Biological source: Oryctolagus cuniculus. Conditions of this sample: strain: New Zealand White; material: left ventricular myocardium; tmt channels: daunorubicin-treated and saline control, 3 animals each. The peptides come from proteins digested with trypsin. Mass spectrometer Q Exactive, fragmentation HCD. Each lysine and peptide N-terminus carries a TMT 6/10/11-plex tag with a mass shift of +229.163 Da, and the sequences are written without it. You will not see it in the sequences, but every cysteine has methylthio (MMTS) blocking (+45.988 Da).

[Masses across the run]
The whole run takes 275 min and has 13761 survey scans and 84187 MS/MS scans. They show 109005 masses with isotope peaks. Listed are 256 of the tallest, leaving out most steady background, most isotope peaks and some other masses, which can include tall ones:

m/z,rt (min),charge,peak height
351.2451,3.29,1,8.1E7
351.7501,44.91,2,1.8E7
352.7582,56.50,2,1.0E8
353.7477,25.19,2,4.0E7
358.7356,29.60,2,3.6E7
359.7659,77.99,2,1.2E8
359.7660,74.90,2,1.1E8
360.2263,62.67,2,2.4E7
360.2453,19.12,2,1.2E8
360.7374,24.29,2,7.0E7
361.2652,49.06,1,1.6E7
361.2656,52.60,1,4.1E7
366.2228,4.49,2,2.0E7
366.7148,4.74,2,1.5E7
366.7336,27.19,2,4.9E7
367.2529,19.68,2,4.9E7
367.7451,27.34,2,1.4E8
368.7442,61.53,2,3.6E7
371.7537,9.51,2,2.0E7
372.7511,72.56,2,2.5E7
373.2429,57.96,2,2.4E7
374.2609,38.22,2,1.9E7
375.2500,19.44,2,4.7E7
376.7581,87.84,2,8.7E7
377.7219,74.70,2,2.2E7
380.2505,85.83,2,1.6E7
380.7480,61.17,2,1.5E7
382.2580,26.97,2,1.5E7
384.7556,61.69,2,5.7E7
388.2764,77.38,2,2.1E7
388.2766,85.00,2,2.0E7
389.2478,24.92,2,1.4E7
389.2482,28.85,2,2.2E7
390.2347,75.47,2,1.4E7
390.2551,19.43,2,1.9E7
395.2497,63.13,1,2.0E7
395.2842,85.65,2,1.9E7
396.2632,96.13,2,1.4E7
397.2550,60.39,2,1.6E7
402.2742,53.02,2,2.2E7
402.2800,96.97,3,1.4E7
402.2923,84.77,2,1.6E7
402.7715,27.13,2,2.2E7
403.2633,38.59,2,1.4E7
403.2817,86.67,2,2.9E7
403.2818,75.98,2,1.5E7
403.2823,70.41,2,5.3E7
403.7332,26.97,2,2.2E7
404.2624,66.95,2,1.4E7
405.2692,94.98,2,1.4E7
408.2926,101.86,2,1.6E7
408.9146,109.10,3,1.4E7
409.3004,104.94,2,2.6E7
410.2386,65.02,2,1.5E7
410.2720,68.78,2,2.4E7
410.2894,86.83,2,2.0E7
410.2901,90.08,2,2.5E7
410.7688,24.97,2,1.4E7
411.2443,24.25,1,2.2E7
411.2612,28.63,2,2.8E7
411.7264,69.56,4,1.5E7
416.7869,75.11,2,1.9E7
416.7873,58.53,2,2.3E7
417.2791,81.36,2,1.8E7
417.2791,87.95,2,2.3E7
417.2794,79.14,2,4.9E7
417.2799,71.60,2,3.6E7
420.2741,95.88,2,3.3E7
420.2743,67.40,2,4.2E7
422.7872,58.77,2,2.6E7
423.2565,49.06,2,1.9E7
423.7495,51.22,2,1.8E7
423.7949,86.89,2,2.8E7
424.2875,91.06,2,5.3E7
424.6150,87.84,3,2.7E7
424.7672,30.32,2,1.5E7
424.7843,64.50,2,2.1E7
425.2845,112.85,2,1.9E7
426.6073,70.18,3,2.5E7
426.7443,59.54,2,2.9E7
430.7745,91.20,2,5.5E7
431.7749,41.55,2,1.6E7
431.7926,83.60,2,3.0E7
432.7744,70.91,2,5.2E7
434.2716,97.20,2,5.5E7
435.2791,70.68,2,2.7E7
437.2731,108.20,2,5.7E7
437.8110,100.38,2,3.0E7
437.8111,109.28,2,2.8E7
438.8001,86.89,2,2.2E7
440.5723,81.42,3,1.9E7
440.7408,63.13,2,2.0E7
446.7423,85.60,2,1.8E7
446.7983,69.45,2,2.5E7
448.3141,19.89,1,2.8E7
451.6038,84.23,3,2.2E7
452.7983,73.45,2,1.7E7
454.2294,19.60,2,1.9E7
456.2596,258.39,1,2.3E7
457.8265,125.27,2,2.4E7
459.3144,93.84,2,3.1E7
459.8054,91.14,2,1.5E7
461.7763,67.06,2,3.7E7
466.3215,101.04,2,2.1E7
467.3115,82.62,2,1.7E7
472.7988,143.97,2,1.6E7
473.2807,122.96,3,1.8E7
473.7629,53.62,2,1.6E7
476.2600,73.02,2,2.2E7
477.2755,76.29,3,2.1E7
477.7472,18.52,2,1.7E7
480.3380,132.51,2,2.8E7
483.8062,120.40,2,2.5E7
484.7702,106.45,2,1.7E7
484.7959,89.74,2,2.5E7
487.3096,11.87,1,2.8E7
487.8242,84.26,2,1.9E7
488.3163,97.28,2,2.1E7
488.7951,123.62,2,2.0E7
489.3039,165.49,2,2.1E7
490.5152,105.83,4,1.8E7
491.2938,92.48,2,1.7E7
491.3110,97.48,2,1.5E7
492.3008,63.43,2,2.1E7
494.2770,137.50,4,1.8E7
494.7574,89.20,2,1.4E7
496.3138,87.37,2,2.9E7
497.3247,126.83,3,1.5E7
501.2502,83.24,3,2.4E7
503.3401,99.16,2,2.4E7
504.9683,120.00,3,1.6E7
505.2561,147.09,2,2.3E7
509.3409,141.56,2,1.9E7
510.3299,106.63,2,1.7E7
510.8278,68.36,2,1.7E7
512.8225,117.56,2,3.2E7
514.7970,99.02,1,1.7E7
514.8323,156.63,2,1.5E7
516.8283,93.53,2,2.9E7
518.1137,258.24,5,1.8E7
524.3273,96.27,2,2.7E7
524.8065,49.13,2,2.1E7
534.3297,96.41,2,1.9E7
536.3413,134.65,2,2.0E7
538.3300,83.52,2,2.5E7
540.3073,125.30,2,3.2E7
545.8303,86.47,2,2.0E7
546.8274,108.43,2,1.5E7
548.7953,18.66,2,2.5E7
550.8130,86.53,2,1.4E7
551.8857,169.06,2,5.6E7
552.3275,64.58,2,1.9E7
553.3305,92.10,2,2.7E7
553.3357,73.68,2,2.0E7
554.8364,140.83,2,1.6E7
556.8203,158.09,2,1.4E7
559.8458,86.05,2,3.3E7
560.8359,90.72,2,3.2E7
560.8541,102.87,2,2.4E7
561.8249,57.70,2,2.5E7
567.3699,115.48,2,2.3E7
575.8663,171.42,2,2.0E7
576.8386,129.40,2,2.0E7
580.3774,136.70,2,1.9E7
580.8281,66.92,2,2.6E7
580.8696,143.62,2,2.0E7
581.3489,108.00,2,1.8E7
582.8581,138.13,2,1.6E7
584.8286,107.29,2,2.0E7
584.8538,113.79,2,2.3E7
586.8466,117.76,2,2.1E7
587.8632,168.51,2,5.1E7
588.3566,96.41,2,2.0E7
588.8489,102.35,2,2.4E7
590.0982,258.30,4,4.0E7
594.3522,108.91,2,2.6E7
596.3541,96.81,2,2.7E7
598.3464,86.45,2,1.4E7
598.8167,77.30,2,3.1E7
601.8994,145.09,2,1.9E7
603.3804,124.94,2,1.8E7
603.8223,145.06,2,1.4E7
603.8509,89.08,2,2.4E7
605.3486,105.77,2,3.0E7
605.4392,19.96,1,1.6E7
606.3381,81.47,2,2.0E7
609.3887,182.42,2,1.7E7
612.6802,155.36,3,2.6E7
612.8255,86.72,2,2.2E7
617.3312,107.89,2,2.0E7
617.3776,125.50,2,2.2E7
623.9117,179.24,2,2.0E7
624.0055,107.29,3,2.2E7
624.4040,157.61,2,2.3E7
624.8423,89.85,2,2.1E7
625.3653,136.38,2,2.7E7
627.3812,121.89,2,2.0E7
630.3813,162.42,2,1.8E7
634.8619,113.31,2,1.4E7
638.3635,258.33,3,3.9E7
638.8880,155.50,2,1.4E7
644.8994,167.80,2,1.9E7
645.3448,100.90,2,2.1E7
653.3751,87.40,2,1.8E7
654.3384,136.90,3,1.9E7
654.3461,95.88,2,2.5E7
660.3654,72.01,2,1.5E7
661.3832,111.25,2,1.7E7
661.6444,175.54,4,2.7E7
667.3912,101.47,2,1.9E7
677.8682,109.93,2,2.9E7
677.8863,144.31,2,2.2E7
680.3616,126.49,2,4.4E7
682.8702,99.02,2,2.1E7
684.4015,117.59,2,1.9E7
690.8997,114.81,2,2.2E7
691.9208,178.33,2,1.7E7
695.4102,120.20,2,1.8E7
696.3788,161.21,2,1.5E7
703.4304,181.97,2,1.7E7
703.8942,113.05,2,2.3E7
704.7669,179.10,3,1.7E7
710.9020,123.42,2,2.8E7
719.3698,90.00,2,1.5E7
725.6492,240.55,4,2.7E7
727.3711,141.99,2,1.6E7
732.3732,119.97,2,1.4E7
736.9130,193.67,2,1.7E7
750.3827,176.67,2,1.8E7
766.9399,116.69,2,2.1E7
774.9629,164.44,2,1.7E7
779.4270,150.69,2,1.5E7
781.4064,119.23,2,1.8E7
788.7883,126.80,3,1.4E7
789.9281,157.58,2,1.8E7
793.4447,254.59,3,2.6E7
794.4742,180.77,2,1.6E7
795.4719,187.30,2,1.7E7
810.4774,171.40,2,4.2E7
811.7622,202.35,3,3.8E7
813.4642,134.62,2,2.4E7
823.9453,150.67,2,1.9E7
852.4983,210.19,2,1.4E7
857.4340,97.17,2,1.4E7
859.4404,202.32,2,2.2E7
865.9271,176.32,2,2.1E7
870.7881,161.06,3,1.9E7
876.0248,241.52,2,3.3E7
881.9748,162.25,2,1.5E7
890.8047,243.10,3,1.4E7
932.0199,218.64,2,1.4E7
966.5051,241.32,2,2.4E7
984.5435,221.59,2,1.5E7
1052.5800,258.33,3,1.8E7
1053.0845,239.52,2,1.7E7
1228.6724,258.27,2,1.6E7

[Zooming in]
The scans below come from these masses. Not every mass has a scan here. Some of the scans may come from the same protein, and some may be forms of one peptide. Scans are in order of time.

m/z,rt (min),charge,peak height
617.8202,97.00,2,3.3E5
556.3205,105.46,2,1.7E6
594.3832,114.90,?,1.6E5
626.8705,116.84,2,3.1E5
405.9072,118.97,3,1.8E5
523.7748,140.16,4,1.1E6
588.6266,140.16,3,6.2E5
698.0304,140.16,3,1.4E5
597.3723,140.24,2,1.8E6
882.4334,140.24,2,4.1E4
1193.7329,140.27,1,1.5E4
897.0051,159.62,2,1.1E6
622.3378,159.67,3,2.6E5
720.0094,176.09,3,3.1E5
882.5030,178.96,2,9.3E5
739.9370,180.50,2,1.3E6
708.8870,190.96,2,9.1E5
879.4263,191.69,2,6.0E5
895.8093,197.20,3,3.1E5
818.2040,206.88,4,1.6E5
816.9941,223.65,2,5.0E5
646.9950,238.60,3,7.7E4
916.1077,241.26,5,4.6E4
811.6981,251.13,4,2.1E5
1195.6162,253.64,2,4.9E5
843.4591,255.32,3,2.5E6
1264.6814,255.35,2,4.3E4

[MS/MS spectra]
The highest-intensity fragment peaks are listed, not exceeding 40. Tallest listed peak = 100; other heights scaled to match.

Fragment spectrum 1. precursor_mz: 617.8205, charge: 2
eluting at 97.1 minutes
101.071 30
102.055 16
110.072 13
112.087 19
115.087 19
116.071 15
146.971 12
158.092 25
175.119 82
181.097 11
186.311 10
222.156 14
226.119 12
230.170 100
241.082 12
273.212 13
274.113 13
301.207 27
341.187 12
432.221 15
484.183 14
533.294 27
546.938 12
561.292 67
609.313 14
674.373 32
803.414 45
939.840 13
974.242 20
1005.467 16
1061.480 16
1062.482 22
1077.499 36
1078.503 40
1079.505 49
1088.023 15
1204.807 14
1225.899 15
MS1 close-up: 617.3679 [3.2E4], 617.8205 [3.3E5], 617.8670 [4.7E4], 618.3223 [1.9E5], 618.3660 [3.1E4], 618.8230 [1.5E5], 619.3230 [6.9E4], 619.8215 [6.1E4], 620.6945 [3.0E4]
First choice: AMELEQER (prob. 0.95)
From: FERM domain-containing protein (MSN, G1SCP8)
Ion assignments: imm(Q) 101.071, imm(E) 102.055, imm(R-NH3) 112.087, y1-NH3 158.092, y1 175.119, cleaved tag 230.170, a1 273.212, b1 301.207, y3 432.221, a3 533.294, b3 561.292, prec-NH3++ 609.313, b4 674.373, b5 803.414

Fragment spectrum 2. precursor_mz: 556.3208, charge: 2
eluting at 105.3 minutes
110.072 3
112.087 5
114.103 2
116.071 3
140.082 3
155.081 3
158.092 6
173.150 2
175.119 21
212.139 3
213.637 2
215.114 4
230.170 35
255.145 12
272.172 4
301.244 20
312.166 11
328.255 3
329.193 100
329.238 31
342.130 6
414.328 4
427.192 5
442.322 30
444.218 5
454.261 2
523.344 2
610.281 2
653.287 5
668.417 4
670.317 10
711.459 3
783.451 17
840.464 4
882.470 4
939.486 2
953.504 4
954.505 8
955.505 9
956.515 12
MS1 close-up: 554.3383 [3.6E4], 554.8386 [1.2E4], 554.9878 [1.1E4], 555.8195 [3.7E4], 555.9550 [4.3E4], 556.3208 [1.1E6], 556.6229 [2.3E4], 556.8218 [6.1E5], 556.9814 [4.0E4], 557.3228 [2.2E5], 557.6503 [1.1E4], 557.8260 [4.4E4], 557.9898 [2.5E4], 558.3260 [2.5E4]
First choice: VLPEDGPR (prob. 0.99)
From: Serotransferrin (TF, P19134)
Ion assignments: imm(R-NH3) 112.087, int. GP 155.081, y1-NH3 158.092, y1 175.119, cleaved tag 230.170, y2-NH3 255.145, y2 272.172, a1 301.244, y3-NH3 312.166, y3 329.193, b1 329.238, int. PED 342.130, a2 414.328, y4-NH3 427.192, b2 442.322, y4 444.218, y6-NH3 653.287, b4 668.417, y6 670.317, b5 783.451, b6 840.464

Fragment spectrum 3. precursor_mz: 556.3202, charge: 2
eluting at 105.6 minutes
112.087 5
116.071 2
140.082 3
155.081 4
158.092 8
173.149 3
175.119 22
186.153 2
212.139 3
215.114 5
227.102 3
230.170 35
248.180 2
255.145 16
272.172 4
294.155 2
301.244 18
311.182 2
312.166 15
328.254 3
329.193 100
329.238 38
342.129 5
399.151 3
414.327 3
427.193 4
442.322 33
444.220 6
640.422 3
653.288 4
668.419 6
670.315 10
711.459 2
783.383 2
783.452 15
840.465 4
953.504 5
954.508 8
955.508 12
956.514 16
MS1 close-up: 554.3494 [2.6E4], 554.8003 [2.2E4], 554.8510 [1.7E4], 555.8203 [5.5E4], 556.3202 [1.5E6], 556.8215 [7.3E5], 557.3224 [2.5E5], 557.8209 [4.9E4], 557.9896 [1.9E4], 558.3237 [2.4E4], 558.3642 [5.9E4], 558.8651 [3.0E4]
The same precursor as scan 2 and at about the same time. Shared peaks include that scan's b4, b5, b6, y1, y2, y3, y4 and y6.
First choice: VLPEDGPR (prob. 0.99)
From: Serotransferrin (TF, P19134)
Ion assignments: imm(R-NH3) 112.087, int. GP 155.081, y1-NH3 158.092, y1 175.119, int. PE 227.102, cleaved tag 230.170, y2-NH3 255.145, y2 272.172, a1 301.244, y3-H2O 311.182, y3-NH3 312.166, y3 329.193, b1 329.238, int. PED 342.129, int. PEDG 399.151, a2 414.327, y4-NH3 427.193, b2 442.322, y4 444.220, a4 640.422, y6-NH3 653.288, b4 668.419, y6 670.315, b5 783.452, b6 840.465

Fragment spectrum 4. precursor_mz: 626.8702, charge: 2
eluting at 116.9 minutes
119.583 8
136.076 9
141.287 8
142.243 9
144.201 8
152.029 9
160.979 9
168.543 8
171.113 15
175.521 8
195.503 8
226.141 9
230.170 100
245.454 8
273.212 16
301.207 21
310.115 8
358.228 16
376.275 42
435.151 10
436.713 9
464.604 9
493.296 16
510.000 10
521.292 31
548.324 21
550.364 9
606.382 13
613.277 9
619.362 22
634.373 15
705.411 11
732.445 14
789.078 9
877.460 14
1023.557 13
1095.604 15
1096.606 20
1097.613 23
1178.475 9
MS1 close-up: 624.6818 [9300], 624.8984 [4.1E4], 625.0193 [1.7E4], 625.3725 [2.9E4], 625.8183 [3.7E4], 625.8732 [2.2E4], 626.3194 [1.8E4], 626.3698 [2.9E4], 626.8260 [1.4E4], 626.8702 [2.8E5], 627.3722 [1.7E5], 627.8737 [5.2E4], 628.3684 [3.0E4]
First choice: AGYLAGDK (prob. 0.99)
From: FERM domain-containing protein (MSN, G1SCP8)
Ion assignments: imm(Y) 136.076, cleaved tag 230.170, a1 273.212, b1 301.207, b2 358.228, y1 376.275, a3 493.296, b3 521.292, y3 548.324, a4 606.382, y4 619.362, b4 634.373, b5 705.411, y5 732.445, b7 877.460

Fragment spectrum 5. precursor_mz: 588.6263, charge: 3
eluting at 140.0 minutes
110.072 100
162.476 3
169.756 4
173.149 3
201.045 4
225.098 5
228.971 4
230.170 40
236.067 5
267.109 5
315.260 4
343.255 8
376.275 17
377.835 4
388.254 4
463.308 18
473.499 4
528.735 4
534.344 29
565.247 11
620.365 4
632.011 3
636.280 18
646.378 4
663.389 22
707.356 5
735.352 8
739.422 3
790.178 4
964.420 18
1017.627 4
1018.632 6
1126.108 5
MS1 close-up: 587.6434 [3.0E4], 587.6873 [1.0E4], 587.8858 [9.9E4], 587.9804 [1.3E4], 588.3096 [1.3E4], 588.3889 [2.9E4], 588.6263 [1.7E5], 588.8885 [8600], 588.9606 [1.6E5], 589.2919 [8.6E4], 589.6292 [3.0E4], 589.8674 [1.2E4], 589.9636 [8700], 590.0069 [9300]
First choice: WCAVNDHEASK (prob. 0.99)
From: Serotransferrin (TF, P19134)
Ion assignments: imm(H) 110.072, cleaved tag 230.170, int. HE 267.109, y1 376.275, a1 388.254, y2 463.308, y3 534.344, b2 565.247, b3 636.280, y4 663.389, a4 707.356, b4 735.352, b6 964.420

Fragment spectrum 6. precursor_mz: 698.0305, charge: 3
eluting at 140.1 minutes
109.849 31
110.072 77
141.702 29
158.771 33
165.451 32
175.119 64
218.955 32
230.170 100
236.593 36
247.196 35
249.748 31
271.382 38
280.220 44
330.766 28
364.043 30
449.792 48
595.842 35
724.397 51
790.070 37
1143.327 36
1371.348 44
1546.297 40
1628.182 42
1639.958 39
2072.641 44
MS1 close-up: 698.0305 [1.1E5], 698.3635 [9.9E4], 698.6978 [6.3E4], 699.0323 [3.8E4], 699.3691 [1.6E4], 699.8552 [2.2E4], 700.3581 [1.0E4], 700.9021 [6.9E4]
First choice: KPVDEYEQCHLAR (prob. 0.90)
From: Serotransferrin (TF, P19134)
Ion assignments: imm(H) 110.072, y1 175.119, cleaved tag 230.170, b4++ 449.792, b6++ 595.842, b8++ 724.397

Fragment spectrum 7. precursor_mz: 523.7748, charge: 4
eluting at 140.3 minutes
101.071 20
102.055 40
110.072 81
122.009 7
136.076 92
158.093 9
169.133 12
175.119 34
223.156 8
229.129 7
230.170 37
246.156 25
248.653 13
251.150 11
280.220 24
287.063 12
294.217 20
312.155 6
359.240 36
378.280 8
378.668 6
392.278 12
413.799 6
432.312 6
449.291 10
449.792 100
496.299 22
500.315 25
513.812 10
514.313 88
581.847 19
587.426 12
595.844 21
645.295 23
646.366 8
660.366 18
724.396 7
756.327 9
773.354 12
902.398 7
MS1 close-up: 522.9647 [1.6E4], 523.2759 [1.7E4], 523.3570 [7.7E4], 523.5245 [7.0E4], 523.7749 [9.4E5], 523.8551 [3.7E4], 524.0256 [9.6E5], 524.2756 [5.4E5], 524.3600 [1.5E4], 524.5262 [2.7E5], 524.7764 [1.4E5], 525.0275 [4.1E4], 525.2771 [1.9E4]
Same neutral mass as scan 6, at another charge and at about the same time. Recurring here: scan 6's b4++, b6++, b8++ and y1.
First choice: KPVDEYEQCHLAR (prob. 0.99)
From: Serotransferrin (TF, P19134)
Ion assignments: imm(Q) 101.071, imm(E) 102.055, imm(H) 110.072, imm(Y) 136.076, y1-NH3 158.093, y1 175.119, int. HL-CO 223.156, y2-NH3 229.129, cleaved tag 230.170, y2 246.156, y4++ 248.653, int. HL 251.150, int. CH 287.063, b1++ 294.217, int. PVD 312.155, y3 359.240, y6-NH3++ 378.668, b3++ 392.278, b4++ 449.792, y4 496.299, b5++ 514.313, b1 587.426, b6++ 595.844, y5 645.295, b7++ 660.366, b8++ 724.396, y6-NH3 756.327, y6 773.354, y7 902.398

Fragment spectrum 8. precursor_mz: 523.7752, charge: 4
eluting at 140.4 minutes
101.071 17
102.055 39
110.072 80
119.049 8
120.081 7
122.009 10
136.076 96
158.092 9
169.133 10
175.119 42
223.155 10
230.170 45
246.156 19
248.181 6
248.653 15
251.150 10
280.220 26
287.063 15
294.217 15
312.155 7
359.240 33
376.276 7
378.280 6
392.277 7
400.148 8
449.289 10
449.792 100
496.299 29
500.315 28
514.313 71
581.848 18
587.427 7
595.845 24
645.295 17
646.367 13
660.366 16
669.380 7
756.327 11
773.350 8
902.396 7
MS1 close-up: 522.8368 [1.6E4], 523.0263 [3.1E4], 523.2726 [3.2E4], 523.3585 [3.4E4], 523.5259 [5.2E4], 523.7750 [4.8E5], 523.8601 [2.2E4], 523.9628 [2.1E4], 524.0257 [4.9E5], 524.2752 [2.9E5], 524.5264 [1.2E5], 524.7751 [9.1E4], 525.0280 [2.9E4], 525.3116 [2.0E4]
The same precursor as scan 7 and at about the same time. Shared peaks include scan 7's y1, y2, y3, y4, y4++, y5, y6 and y7.
First choice: KPVDEYEQCHLAR (prob. 0.99)
From: Serotransferrin (TF, P19134)
Ion assignments: imm(Q) 101.071, imm(E) 102.055, imm(H) 110.072, imm(Y) 136.076, y1-NH3 158.092, y1 175.119, int. HL-CO 223.155, cleaved tag 230.170, y2 246.156, y4++ 248.653, int. HL 251.150, int. CH 287.063, b1++ 294.217, int. PVD 312.155, y3 359.240, b3++ 392.277, int. CHL 400.148, b4++ 449.792, y4 496.299, b5++ 514.313, b1 587.427, b6++ 595.845, y5 645.295, b7++ 660.366, y6-NH3 756.327, y6 773.350, y7 902.396

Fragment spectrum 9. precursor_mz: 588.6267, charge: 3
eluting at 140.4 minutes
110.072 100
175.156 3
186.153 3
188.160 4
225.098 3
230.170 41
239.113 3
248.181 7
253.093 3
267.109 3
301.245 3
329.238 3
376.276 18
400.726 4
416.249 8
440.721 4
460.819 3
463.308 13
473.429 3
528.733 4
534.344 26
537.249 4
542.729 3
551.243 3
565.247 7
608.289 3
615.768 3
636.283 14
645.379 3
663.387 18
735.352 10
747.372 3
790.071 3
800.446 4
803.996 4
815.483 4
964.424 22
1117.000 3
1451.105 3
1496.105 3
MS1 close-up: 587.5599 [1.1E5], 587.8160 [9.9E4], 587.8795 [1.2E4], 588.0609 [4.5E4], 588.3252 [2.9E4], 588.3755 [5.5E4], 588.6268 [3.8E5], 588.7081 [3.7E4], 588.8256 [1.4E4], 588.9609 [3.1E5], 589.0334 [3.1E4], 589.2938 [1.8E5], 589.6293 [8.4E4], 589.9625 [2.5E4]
The same precursor as scan 5 and at about the same time. Recurring here: scan 5's b2, b3, b4, b6, y1, y2, y3 and y4.
First choice: WCAVNDHEASK (prob. 0.99)
From: Serotransferrin (TF, P19134)
Ion assignments: imm(H) 110.072, int. DH-CO 225.098, cleaved tag 230.170, int. HE-CO 239.113, int. DH 253.093, int. HE 267.109, y1 376.276, y5++ 400.726, b1 416.249, y2 463.308, y3 534.344, a2 537.249, b7-NH3++ 542.729, b7++ 551.243, b2 565.247, a3 608.289, b8++ 615.768, b3 636.283, y4-H2O 645.379, y4 663.387, b4 735.352, y5 800.446, b6 964.424

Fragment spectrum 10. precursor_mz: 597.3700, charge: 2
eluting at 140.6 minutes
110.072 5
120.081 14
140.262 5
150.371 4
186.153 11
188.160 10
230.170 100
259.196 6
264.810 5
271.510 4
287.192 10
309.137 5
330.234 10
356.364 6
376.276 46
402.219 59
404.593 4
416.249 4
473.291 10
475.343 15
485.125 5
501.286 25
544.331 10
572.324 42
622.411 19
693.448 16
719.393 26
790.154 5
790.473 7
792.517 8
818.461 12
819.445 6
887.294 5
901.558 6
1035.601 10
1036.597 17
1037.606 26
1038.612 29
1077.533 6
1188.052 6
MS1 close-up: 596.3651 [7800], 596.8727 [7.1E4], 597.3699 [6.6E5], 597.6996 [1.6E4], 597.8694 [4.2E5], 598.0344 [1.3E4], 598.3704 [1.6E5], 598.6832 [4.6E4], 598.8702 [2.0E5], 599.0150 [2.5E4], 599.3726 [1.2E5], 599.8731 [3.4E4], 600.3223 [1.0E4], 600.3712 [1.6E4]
First choice: GDVAFVK (prob. 0.99)
From: Serotransferrin (TF, P19134) (or a close relative)
Ion assignments: imm(F) 120.081, cleaved tag 230.170, a1 259.196, b1 287.192, y1 376.276, b2 402.219, a3 473.291, y2 475.343, b3 501.286, a4 544.331, b4 572.324, y3 622.411, y4 693.448, b5 719.393, y5 792.517, b6 818.461

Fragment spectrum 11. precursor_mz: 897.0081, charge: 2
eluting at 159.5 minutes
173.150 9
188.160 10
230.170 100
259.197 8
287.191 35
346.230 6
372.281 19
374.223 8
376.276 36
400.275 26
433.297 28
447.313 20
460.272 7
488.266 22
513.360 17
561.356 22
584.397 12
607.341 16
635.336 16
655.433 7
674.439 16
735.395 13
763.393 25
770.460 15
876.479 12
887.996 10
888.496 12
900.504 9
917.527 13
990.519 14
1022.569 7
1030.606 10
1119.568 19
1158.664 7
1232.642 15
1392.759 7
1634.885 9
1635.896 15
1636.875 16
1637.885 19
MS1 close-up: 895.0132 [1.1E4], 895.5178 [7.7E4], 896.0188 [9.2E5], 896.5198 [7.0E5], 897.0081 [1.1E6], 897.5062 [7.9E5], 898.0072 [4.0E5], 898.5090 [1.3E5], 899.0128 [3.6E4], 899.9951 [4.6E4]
First choice: GSNFQLNELQGK (prob. 0.99)
From: Serotransferrin (TF, P19134)
Ion assignments: cleaved tag 230.170, a1 259.197, b1 287.191, a2 346.230, b2 374.223, y1 376.276, y2 433.297, a3 460.272, b3 488.266, y3 561.356, a4 607.341, b4 635.336, y4 674.439, a5 735.395, b5 763.393, b6 876.479, prec-H2O++ 887.996, prec-NH3++ 888.496, y6-NH3 900.504, y6 917.527, b7 990.519, y7 1030.606, b8 1119.568, y8 1158.664, b9 1232.642
Another precursor seems to contribute: GILAADESTGSIAK (2+), giving b2 400.275, y2 447.313, b3 513.360, b4 584.397, b5 655.433, b6 770.460

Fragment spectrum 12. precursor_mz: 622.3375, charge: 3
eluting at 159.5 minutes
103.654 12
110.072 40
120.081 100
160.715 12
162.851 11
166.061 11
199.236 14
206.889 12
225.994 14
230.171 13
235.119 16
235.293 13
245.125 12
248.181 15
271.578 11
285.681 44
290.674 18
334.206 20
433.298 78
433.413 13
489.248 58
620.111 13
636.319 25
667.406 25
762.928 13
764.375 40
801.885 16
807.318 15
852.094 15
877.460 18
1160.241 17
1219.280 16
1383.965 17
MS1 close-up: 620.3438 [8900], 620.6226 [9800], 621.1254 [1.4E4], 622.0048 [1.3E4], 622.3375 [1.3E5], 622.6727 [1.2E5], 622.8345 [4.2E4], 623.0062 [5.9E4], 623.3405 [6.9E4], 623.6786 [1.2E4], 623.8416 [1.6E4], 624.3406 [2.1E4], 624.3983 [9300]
First choice: SGDFQLFSSPHGK (prob. 0.99)
From: Serotransferrin (TF, P19134)
Ion assignments: imm(H) 110.072, imm(F) 120.081, cleaved tag 230.171, int. PH 235.119, y3++ 285.681, y4++ 334.206, y2 433.298, b3 489.248, b4 636.319, y4 667.406, b5 764.375, b6 877.460

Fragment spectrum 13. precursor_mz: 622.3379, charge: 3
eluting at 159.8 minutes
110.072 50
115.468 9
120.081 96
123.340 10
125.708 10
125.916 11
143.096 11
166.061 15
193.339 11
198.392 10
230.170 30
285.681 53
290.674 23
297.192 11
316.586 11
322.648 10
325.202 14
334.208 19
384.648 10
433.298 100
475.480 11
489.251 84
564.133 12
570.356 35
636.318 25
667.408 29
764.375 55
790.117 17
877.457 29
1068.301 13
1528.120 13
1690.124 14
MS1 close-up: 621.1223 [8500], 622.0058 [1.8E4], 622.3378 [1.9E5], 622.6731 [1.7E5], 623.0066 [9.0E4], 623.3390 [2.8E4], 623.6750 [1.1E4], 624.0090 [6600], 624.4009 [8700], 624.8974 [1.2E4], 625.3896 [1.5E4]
The same precursor as scan 12 and at about the same time. The peaks in common include that scan's b3, b4, b5, b6, y2, y3++, y4 and y4++.
First choice: SGDFQLFSSPHGK (prob. 0.99)
From: Serotransferrin (TF, P19134)
Ion assignments: imm(H) 110.072, imm(F) 120.081, cleaved tag 230.170, y3++ 285.681, y4++ 334.208, y2 433.298, b3 489.251, y3 570.356, b4 636.318, y4 667.408, b5 764.375, b6 877.457

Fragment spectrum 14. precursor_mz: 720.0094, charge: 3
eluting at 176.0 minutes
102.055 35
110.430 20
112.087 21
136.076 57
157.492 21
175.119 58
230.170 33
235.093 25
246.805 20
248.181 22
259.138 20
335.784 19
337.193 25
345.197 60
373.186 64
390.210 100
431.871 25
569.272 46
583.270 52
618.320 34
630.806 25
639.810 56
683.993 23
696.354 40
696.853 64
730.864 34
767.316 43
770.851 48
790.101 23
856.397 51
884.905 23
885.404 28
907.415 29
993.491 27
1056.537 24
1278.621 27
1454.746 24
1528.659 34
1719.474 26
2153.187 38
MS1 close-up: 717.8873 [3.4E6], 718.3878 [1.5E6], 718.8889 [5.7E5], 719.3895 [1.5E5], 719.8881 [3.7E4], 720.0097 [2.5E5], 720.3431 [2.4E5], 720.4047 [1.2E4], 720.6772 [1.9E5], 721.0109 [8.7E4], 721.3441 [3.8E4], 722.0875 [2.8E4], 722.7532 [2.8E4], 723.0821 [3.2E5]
First choice: DERDQYELLCLDNTR (prob. 0.99)
From: Serotransferrin (TF, P19134)
Ion assignments: imm(E) 102.055, imm(R-NH3) 112.087, imm(Y) 136.076, y1 175.119, cleaved tag 230.170, y2-NH3 259.138, b1 345.197, b4++ 373.186, y3 390.210, b7++ 583.270, y5 618.320, b8-H2O++ 630.806, b8++ 639.810, b9++ 696.354, b9++ isotope 696.853, y6 767.316, b10++ 770.851, b5-NH3 856.397, b12++ 884.905, b12++ isotope 885.404, y14++ 907.415, y8 993.491, b8 1278.621, y12 1528.659

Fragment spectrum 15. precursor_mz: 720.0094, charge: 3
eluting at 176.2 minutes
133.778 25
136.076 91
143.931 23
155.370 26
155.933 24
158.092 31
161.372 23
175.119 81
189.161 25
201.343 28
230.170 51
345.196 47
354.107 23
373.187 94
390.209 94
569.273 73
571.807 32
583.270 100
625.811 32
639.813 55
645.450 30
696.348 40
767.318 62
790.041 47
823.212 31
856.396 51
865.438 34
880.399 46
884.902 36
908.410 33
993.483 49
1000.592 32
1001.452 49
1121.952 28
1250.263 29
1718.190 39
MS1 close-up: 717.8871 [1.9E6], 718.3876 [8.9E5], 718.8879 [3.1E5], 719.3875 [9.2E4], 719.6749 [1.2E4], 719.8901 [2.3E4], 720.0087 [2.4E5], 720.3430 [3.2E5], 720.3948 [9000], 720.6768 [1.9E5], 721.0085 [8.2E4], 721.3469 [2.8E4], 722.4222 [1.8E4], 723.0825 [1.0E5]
Same precursor as scan 14 and at about the same time. Shared peaks include that scan's b7++, b8++, b9++, b12++, y1, y3, y6 and y8.
First choice: DERDQYELLCLDNTR (prob. 0.99)
From: Serotransferrin (TF, P19134)
Ion assignments: imm(Y) 136.076, y1-NH3 158.092, y1 175.119, cleaved tag 230.170, b1 345.196, b4++ 373.187, y3 390.209, b7++ 583.270, b8++ 639.813, b9++ 696.348, y6 767.318, b5-NH3 856.396, y7 880.399, b12++ 884.902, y8 993.483

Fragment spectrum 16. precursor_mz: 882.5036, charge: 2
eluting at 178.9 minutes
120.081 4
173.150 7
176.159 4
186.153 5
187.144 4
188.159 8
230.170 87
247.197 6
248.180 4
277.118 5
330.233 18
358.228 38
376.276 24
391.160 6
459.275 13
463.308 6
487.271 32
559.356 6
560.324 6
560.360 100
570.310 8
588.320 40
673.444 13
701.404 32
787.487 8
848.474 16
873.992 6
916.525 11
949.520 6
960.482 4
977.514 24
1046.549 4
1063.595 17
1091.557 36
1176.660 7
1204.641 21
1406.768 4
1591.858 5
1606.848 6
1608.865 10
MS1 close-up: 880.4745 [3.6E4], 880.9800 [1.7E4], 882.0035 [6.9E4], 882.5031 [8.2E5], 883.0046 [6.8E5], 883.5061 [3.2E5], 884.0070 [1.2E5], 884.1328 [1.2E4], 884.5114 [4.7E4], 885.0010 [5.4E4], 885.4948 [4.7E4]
First choice: QETIFENLPSK (prob. 0.99)
From: Serotransferrin (TF, P19134)
Ion assignments: imm(F) 120.081, cleaved tag 230.170, int. FE 277.118, a1 330.233, b1 358.228, y1 376.276, int. FEN 391.160, a2 459.275, y2 463.308, b2 487.271, a3 560.324, y3 560.360, b3-H2O 570.310, b3 588.320, y4 673.444, b4 701.404, y5 787.487, b5 848.474, prec-NH3++ 873.992, y6 916.525, a6 949.520, b6-NH3 960.482, b6 977.514, y7 1063.595, b7 1091.557, b8 1204.641, y10 1406.768

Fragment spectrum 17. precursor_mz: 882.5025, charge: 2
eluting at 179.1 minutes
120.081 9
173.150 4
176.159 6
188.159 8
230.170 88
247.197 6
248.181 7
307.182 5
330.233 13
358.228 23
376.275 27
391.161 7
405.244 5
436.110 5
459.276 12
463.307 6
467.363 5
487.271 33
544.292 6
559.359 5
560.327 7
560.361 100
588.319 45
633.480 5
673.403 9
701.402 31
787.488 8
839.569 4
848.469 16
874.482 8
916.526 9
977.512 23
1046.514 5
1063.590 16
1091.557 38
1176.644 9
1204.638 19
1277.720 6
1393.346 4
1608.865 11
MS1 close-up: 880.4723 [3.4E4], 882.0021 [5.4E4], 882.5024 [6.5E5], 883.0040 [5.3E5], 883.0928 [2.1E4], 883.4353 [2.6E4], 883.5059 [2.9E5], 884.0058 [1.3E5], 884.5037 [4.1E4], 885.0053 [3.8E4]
The same precursor as scan 16 and at about the same time. Shared peaks include scan 16's b7, b8, y1, y2, y3, y5, y6 and y7.
First choice: QETIFENLPSK (prob. 0.99)
From: Serotransferrin (TF, P19134)
Ion assignments: imm(F) 120.081, cleaved tag 230.170, a1 330.233, b1 358.228, y1 376.275, int. FEN 391.161, a2 459.276, y2 463.307, b2 487.271, a3 560.327, y3 560.361, b3 588.319, a4 673.403, b4 701.402, y5 787.488, b5 848.469, y6 916.526, b6 977.512, y7 1063.590, b7 1091.557, a8 1176.644, b8 1204.638, y9 1277.720

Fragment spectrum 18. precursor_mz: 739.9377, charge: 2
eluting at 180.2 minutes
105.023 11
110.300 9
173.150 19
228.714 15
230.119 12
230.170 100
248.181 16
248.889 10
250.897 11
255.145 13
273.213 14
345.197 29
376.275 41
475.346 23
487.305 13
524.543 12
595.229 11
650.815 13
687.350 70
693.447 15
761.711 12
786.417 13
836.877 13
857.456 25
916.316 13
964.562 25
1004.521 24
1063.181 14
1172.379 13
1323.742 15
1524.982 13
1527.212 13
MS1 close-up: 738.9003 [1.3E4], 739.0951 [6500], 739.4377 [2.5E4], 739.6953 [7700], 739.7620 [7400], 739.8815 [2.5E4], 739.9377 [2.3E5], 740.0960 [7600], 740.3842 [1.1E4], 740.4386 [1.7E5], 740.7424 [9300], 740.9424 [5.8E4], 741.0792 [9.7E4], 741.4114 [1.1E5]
Against scan 10, the neutral mass is about 285.14 Da heavier. Recurring here: that scan's y1, y2 and y4. Moved by the same mass: scan 10's b2 to 687.350 (b5 here), b3 to 786.417 (b6 here), b4 to 857.456 (b7 here), b5 to 1004.521 (b8 here).
First choice: DGLGDVAFVK (prob. 0.99)
From: Serotransferrin (TF, P19134)
Ion assignments: cleaved tag 230.170, b1 345.197, y1 376.275, y2 475.346, a3 487.305, b5 687.350, y4 693.447, b6 786.417, b7 857.456, y7 964.562, b8 1004.521

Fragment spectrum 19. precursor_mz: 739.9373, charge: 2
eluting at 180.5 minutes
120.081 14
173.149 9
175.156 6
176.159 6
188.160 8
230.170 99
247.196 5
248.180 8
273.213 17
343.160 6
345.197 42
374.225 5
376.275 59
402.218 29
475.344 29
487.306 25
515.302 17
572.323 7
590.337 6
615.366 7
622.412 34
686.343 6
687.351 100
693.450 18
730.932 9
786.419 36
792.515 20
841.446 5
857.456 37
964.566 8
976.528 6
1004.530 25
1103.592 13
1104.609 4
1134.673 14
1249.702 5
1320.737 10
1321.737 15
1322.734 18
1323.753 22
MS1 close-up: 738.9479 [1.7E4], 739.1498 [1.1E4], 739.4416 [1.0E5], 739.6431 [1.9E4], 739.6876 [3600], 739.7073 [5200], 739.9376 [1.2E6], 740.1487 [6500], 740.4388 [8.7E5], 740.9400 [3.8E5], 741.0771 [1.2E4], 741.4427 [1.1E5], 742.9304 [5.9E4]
The same precursor as scan 18 and at about the same time. Recurring here: scan 18's b5, b6, b7, b8, y1, y2, y4 and y7.
First choice: DGLGDVAFVK (prob. 0.99)
From: Serotransferrin (TF, P19134)
Ion assignments: imm(F) 120.081, cleaved tag 230.170, int. GLGD 343.160, b1 345.197, a2 374.225, y1 376.275, b2 402.218, y2 475.344, a3 487.306, b3 515.302, b4 572.323, y3 622.412, b5 687.351, y4 693.450, prec-H2O++ 730.932, b6 786.419, y5 792.515, b7 857.456, y7 964.566, a8 976.528, b8 1004.530, b9 1103.592, y9 1134.673

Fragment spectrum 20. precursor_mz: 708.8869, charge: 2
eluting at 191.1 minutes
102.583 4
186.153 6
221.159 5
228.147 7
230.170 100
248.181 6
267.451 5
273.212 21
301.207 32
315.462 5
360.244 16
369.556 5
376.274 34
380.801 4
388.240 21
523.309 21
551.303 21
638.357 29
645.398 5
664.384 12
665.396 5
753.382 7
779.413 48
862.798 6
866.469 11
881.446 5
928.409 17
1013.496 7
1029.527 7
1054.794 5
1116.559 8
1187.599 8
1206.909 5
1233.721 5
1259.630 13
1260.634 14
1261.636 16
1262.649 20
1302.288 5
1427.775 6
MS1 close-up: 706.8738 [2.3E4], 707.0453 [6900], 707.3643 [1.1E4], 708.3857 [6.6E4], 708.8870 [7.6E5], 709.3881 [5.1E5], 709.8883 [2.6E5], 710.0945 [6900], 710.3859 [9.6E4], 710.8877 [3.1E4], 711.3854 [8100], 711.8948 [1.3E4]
First choice: ASYLDCIK (prob. 0.99)
From: Serotransferrin (TF, P19134)
Ion assignments: cleaved tag 230.170, a1 273.212, b1 301.207, a2 360.244, y1 376.274, b2 388.240, a3 523.309, b3 551.303, y3 638.357, b4 664.384, y4 753.382, b5 779.413, y5 866.469, b6 928.409, y6 1029.527, y7 1116.559

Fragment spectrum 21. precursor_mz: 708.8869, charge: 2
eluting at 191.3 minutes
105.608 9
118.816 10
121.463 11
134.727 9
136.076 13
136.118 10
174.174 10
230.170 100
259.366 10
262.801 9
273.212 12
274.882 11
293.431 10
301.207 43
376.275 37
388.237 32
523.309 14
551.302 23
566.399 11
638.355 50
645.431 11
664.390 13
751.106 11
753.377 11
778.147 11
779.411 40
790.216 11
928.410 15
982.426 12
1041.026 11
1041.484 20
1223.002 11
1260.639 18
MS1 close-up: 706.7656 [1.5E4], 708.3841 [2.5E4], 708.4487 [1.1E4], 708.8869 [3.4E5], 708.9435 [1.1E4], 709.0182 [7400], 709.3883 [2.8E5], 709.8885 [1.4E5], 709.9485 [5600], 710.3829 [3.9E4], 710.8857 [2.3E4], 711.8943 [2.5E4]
The same precursor as scan 20 and at about the same time. Recurring here: that scan's b2, b3, b4, b5, b6, y1, y3 and y4.
First choice: ASYLDCIK (prob. 0.99)
From: Serotransferrin (TF, P19134)
Ion assignments: imm(Y) 136.076, cleaved tag 230.170, a1 273.212, b1 301.207, y1 376.275, b2 388.237, a3 523.309, b3 551.302, y3 638.355, b4 664.390, y4 753.377, b5 779.411, b6 928.410, b7 1041.484

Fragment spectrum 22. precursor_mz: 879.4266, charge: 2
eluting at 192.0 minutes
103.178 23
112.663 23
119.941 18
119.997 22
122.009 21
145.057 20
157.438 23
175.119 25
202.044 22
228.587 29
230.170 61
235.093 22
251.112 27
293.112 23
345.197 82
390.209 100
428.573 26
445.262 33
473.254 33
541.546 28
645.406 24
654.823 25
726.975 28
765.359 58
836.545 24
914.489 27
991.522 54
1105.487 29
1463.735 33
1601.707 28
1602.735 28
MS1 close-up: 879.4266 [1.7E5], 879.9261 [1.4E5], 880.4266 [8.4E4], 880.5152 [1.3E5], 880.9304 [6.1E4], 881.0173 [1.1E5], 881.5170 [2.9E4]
Compared with scan 14, this peptide measures about 400.17 Da lighter. Recurring here: that scan's b1, y1 and y3.
First choice: DQYELLCLDNTR (prob. 0.99)
From: Serotransferrin (TF, P19134)
Ion assignments: y1 175.119, cleaved tag 230.170, int. YE 293.112, b1 345.197, y3 390.209, a2 445.262, b2 473.254, b4 765.359, b6 991.522

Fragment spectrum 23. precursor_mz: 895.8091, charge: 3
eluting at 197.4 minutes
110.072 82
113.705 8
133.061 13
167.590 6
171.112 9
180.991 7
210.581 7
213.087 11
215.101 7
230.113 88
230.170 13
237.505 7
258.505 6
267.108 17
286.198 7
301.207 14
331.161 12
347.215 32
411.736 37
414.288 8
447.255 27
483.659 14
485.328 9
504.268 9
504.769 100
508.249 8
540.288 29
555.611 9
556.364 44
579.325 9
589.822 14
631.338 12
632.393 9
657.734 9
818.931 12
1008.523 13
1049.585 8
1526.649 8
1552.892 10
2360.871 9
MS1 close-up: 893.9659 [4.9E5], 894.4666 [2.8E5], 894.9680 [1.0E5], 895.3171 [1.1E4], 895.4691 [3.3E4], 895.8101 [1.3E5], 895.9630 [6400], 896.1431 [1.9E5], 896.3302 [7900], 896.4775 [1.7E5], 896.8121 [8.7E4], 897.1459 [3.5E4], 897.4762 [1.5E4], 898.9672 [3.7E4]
First choice: AIAAHEADAVTLDAGLVHEAGLTPN (prob. 0.98)
From: Serotransferrin (TF, P19134)
Ion assignments: imm(H) 110.072, y1 133.061, int. AV 171.112, y2-NH3 213.087, y2 230.113, cleaved tag 230.170, int. HE 267.108, b1 301.207, y3 331.161, b5++ 347.215, b6++ 411.736, b2 414.288, b7++ 447.255, b3 485.328, b8++ 504.769, b9++ 540.288, b4 556.364, b10++ 589.822, b11-H2O++ 631.338, b8 1008.523

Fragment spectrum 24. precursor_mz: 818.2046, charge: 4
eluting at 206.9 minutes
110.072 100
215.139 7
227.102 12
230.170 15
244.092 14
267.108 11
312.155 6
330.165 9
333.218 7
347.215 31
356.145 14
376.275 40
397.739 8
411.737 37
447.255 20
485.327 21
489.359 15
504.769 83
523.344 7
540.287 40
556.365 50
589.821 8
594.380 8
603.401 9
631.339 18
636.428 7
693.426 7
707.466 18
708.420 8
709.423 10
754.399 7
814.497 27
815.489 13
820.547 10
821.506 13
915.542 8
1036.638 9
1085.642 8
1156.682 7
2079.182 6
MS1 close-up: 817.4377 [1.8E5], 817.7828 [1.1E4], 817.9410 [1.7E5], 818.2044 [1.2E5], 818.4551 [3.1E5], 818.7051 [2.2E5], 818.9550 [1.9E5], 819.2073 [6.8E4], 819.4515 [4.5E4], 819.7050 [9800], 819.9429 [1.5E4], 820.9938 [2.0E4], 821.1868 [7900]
Against scan 23, this peptide measures about 584.38 Da heavier. Shared peaks include scan 23's b3, b4, b5++, b6++, b7++, b8++, b9++ and b10++. Shifted by that mass: scan 23's y2 to 814.497 (y5 here), y3 to 915.542 (y6 here).
First choice: AIAAHEADAVTLDAGLVHEAGLTPNNLK (prob. 0.99)
From: Serotransferrin (TF, P19134)
Ion assignments: imm(H) 110.072, int. TL 215.139, cleaved tag 230.170, int. DAG 244.092, int. HE 267.108, int. TLD-H2O 312.155, int. TLD 330.165, b5++ 347.215, y1 376.275, b6++ 411.737, b7++ 447.255, b3 485.327, y2 489.359, b8++ 504.769, b9++ 540.287, b4 556.365, b10++ 589.821, y3 603.401, b11-H2O++ 631.339, b5 693.426, b13++ 754.399, y5 814.497, y6 915.542, y8 1085.642, y9 1156.682

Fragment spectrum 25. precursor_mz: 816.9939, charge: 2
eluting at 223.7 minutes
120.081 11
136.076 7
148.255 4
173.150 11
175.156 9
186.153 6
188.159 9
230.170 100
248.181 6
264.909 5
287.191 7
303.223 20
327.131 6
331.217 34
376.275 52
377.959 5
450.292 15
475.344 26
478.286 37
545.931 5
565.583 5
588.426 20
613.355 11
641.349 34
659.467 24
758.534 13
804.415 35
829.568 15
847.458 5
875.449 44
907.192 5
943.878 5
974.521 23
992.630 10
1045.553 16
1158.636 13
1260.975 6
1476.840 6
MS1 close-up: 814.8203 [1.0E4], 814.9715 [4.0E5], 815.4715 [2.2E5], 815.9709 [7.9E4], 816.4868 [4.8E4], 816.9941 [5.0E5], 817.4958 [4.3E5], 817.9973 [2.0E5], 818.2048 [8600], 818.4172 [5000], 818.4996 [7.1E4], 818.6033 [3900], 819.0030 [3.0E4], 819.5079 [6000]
First choice: TFYYAVALVK (prob. 0.99)
From: Serotransferrin (TF, P19134)
Ion assignments: imm(F) 120.081, imm(Y) 136.076, cleaved tag 230.170, a1 303.223, int. YY 327.131, b1 331.217, y1 376.275, a2 450.292, y2 475.344, b2 478.286, y3 588.426, a3 613.355, b3 641.349, y4 659.467, y5 758.534, b4 804.415, y6 829.568, a5 847.458, b5 875.449, b6 974.521, y7 992.630, b7 1045.553, b8 1158.636

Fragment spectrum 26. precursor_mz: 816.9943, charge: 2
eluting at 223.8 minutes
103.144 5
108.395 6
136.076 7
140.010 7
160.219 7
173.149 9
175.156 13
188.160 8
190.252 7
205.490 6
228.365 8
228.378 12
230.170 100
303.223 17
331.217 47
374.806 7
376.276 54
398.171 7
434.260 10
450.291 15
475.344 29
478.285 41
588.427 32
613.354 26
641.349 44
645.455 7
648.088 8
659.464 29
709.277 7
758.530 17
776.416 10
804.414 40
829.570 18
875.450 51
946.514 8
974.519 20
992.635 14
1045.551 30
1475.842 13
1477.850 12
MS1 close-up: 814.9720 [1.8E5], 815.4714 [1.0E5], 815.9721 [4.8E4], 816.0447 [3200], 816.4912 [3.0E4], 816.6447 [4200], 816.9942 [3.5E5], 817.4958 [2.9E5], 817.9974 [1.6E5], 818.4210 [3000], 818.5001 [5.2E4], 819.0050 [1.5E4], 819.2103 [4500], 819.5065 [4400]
Same precursor as scan 25 and at about the same time. Shared peaks include that scan's b7, y1, y2, y3, y4, y5, y6 and y7.
First choice: TFYYAVALVK (prob. 0.99)
From: Serotransferrin (TF, P19134)
Ion assignments: imm(Y) 136.076, cleaved tag 230.170, a1 303.223, b1 331.217, y1 376.276, int. YYA 398.171, a2 450.291, y2 475.344, b2 478.285, y3 588.427, a3 613.354, b3 641.349, y4 659.464, y5 758.530, a4 776.416, b4 804.414, y6 829.570, b5 875.450, b6 974.519, y7 992.635, b7 1045.551

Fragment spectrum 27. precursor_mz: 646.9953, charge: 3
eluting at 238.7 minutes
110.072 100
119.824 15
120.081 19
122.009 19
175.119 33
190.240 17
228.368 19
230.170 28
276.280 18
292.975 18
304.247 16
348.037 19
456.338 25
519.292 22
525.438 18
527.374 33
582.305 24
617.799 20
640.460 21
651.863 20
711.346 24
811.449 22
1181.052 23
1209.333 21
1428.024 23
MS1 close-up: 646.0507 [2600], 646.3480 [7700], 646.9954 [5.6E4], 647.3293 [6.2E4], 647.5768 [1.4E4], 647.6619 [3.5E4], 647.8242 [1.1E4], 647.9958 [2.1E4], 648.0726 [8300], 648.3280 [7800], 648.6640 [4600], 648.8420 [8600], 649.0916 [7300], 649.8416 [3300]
First choice: ILALCMGNHELYMR (prob. 0.90)
From: FERM domain-containing protein (MSN, G1SCP8)
Ion assignments: imm(H) 110.072, y1 175.119, cleaved tag 230.170, b2 456.338, b3 527.374, y4 582.305, b4 640.460, y5 711.346

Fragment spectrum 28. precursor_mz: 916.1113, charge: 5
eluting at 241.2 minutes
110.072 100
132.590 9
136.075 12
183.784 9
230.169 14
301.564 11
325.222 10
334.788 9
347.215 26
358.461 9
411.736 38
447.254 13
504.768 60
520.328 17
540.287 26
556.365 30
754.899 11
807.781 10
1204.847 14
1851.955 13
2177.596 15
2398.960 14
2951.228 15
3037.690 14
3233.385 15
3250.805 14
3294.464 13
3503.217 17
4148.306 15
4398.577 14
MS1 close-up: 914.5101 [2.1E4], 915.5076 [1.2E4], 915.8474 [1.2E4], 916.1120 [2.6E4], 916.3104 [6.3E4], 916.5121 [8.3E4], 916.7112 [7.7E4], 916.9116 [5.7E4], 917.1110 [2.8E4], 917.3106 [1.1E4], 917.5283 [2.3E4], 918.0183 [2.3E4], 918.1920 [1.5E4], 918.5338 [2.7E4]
Against scan 24, the neutral mass is about 1306.73 Da heavier. The peaks in common include scan 24's b4, b5++, b6++, b7++, b8++ and b9++.
First choice: AIAAHEADAVTLDAGLVHEAGLTPNNLKPVVAEFYGSK (prob. 0.60)
From: Serotransferrin (TF, P19134), if the peptide is right
Ion assignments: imm(H) 110.072, imm(Y) 136.075, cleaved tag 230.169, b5++ 347.215, b6++ 411.736, b7++ 447.254, b8++ 504.768, y3 520.328, b9++ 540.287, b4 556.365

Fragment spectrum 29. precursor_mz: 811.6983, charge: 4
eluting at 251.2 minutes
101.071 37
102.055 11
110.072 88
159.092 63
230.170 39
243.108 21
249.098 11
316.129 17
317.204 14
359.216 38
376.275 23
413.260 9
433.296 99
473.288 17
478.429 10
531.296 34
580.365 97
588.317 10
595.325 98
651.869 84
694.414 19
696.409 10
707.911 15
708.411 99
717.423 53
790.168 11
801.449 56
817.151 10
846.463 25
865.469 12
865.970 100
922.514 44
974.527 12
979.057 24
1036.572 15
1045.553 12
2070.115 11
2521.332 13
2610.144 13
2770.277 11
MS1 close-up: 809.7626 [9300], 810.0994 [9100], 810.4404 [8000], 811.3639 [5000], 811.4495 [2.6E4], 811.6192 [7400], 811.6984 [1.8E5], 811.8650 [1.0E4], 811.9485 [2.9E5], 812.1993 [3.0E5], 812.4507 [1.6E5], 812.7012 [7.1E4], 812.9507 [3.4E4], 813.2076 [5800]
First choice: SVDGKEDLIWELLNQAQEHFGK (prob. 0.99)
From: Serotransferrin (TF, P19134)
Ion assignments: imm(Q) 101.071, imm(E) 102.055, imm(H) 110.072, imm(W) 159.092, cleaved tag 230.170, int. NQ 243.108, int. WE 316.129, b1 317.204, y4++ 359.216, y1 376.275, y2 433.296, b5++ 473.288, b3 531.296, y3 580.365, b4 588.317, b7++ 595.325, b8++ 651.869, b9++ 708.411, y4 717.423, b10++ 801.449, y5 846.463, b11++ 865.970, b12++ 922.514, y6 974.527, b13++ 979.057, y7 1045.553

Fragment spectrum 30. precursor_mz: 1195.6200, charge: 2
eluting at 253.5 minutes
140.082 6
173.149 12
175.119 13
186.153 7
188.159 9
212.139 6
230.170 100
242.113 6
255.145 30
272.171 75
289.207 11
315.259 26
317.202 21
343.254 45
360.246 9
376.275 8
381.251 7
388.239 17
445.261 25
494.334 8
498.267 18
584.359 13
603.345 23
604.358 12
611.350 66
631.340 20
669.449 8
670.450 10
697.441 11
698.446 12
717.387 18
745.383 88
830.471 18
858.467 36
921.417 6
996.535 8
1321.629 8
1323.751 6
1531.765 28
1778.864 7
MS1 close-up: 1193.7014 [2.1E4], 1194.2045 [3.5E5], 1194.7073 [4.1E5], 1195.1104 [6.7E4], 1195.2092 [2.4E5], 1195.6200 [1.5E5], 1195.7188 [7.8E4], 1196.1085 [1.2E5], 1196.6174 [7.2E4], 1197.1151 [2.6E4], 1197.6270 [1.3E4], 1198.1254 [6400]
First choice: SAGWNIPIGLLYCDLPEPR isolated at M+1 (prob. 0.99)
From: Serotransferrin (TF, P19134)
Ion assignments: y1 175.119, cleaved tag 230.170, y2-NH3 255.145, y2 272.171, a1 289.207, b1 317.202, a2 360.246, int. IPIG 381.251, b2 388.239, b3 445.261, int. PIGLL 494.334, y4 498.267, a4 603.345, y5 611.350, b4 631.340, a5 717.387, b5 745.383, a6 830.471, b6 858.467, y11 1321.629, y13 1531.765

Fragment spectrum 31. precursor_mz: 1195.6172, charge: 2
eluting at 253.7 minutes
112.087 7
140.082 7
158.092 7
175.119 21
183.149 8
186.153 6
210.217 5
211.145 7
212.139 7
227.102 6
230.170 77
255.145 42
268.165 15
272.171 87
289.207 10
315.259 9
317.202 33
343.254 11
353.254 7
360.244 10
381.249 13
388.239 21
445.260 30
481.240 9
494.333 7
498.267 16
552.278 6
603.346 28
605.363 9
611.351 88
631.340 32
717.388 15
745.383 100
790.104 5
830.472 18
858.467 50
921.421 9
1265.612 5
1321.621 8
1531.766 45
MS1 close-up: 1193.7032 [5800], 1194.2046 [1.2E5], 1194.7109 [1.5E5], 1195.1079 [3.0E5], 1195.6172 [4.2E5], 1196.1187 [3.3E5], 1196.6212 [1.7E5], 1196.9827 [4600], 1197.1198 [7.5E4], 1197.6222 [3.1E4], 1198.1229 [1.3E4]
First choice: SAGWNIPIGLLYCDLPEPR isolated at M+1 (prob. 0.99)
From: Serotransferrin (TF, P19134)
Ion assignments: imm(R-NH3) 112.087, y1-NH3 158.092, y1 175.119, int. IP-CO 183.149, int. IP 211.145, int. PE 227.102, cleaved tag 230.170, y2-NH3 255.145, int. PIG 268.165, y2 272.171, a1 289.207, b1 317.202, a2 360.244, int. IPIG 381.249, b2 388.239, b3 445.260, y4-NH3 481.240, int. PIGLL 494.333, y4 498.267, a4 603.346, y5 611.351, b4 631.340, a5 717.388, b5 745.383, a6 830.472, b6 858.467, y11 1321.621, y13 1531.766

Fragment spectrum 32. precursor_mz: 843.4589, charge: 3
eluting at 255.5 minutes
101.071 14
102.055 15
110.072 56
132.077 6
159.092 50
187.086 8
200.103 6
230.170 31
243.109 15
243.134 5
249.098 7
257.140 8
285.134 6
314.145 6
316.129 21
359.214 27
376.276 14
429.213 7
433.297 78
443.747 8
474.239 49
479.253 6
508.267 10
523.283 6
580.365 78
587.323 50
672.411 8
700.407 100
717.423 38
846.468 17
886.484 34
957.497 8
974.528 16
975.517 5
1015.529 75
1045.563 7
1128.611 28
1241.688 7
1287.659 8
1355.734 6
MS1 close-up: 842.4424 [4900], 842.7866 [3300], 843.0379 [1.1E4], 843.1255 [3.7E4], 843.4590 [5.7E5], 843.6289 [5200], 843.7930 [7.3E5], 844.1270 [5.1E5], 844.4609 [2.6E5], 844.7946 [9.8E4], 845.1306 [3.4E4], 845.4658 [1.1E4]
Compared with scan 29, the neutral mass is about 715.41 Da lighter. The peaks in common include scan 29's y1, y2, y3, y4, y5, y6 and y7.
First choice: EDLIWELLNQAQEHFGK (prob. 0.99)
From: Serotransferrin (TF, P19134)
Ion assignments: imm(Q) 101.071, imm(E) 102.055, imm(H) 110.072, imm(W) 159.092, int. QA 200.103, cleaved tag 230.170, int. NQ 243.109, int. EL 243.134, int. HF-CO 257.140, int. HF 285.134, int. NQA 314.145, int. WE 316.129, b1 359.214, y1 376.276, int. IWE 429.213, y2 433.297, b2 474.239, y6-NH3++ 479.253, y7++ 523.283, y3 580.365, b3 587.323, a4 672.411, b4 700.407, y4 717.423, y5 846.468, b5 886.484, y6-NH3 957.497, y6 974.528, b6 1015.529, y7 1045.563, b7 1128.611, b8 1241.688, y9 1287.659, b9 1355.734

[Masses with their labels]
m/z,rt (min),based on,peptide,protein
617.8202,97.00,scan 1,AMELEQER,MSN
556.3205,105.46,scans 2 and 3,VLPEDGPR,TF
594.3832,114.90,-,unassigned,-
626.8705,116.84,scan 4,AGYLAGDK,MSN
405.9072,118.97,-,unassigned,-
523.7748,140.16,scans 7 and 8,KPVDEYEQCHLAR,TF
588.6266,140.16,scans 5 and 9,WCAVNDHEASK,TF
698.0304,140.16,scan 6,KPVDEYEQCHLAR,TF
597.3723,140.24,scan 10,GDVAFVK,TF (or a close relative)
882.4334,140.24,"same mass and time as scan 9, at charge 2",WCAVNDHEASK,TF
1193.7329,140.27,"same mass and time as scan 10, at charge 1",GDVAFVK,TF (or a close relative)
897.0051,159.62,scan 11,GSNFQLNELQGK,TF
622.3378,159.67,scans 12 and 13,SGDFQLFSSPHGK,TF
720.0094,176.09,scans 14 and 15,DERDQYELLCLDNTR,TF
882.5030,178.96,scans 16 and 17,QETIFENLPSK,TF
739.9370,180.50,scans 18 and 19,DGLGDVAFVK,TF
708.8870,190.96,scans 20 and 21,ASYLDCIK,TF
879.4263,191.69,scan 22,DQYELLCLDNTR,TF
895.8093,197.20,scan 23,AIAAHEADAVTLDAGLVHEAGLTPN,TF
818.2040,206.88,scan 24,AIAAHEADAVTLDAGLVHEAGLTPNNLK,TF
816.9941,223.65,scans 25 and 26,TFYYAVALVK,TF
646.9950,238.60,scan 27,ILALCMGNHELYMR,MSN
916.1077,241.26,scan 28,AIAAHEADAVTLDAGLVHEAGLTPNNLKPVVAEFYGSK (uncertain),"TF, if the peptide is right"
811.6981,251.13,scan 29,SVDGKEDLIWELLNQAQEHFGK,TF
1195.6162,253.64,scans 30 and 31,SAGWNIPIGLLYCDLPEPR isolated at M+1,TF
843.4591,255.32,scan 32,EDLIWELLNQAQEHFGK,TF
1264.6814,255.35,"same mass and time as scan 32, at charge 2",EDLIWELLNQAQEHFGK,TF

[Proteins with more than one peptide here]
- Scans 1, 4 and 27: 3 peptides of FERM domain-containing protein (MSN, G1SCP8). These scans cover residues 144-151, 280-293 and 372-379 of its 577 residues.
- Scans 2, 3, 5, 6, 7, 8, 9, 10, 11, 12, 13, 14, 15, 16, 17, 18, 19, 20, 21, 22, 23, 24, 25, 26, 29, 30, 31 and 32: 17 peptides of Serotransferrin (TF, P19134). These scans cover residues 27-37, 48-55, 62-97, 112-121, 123-134, 144-162, 216-264, 274-295 and 298-310 of its 695 residues. 1 of the peptides could also come from a close relative. Scan 28 may belong here too.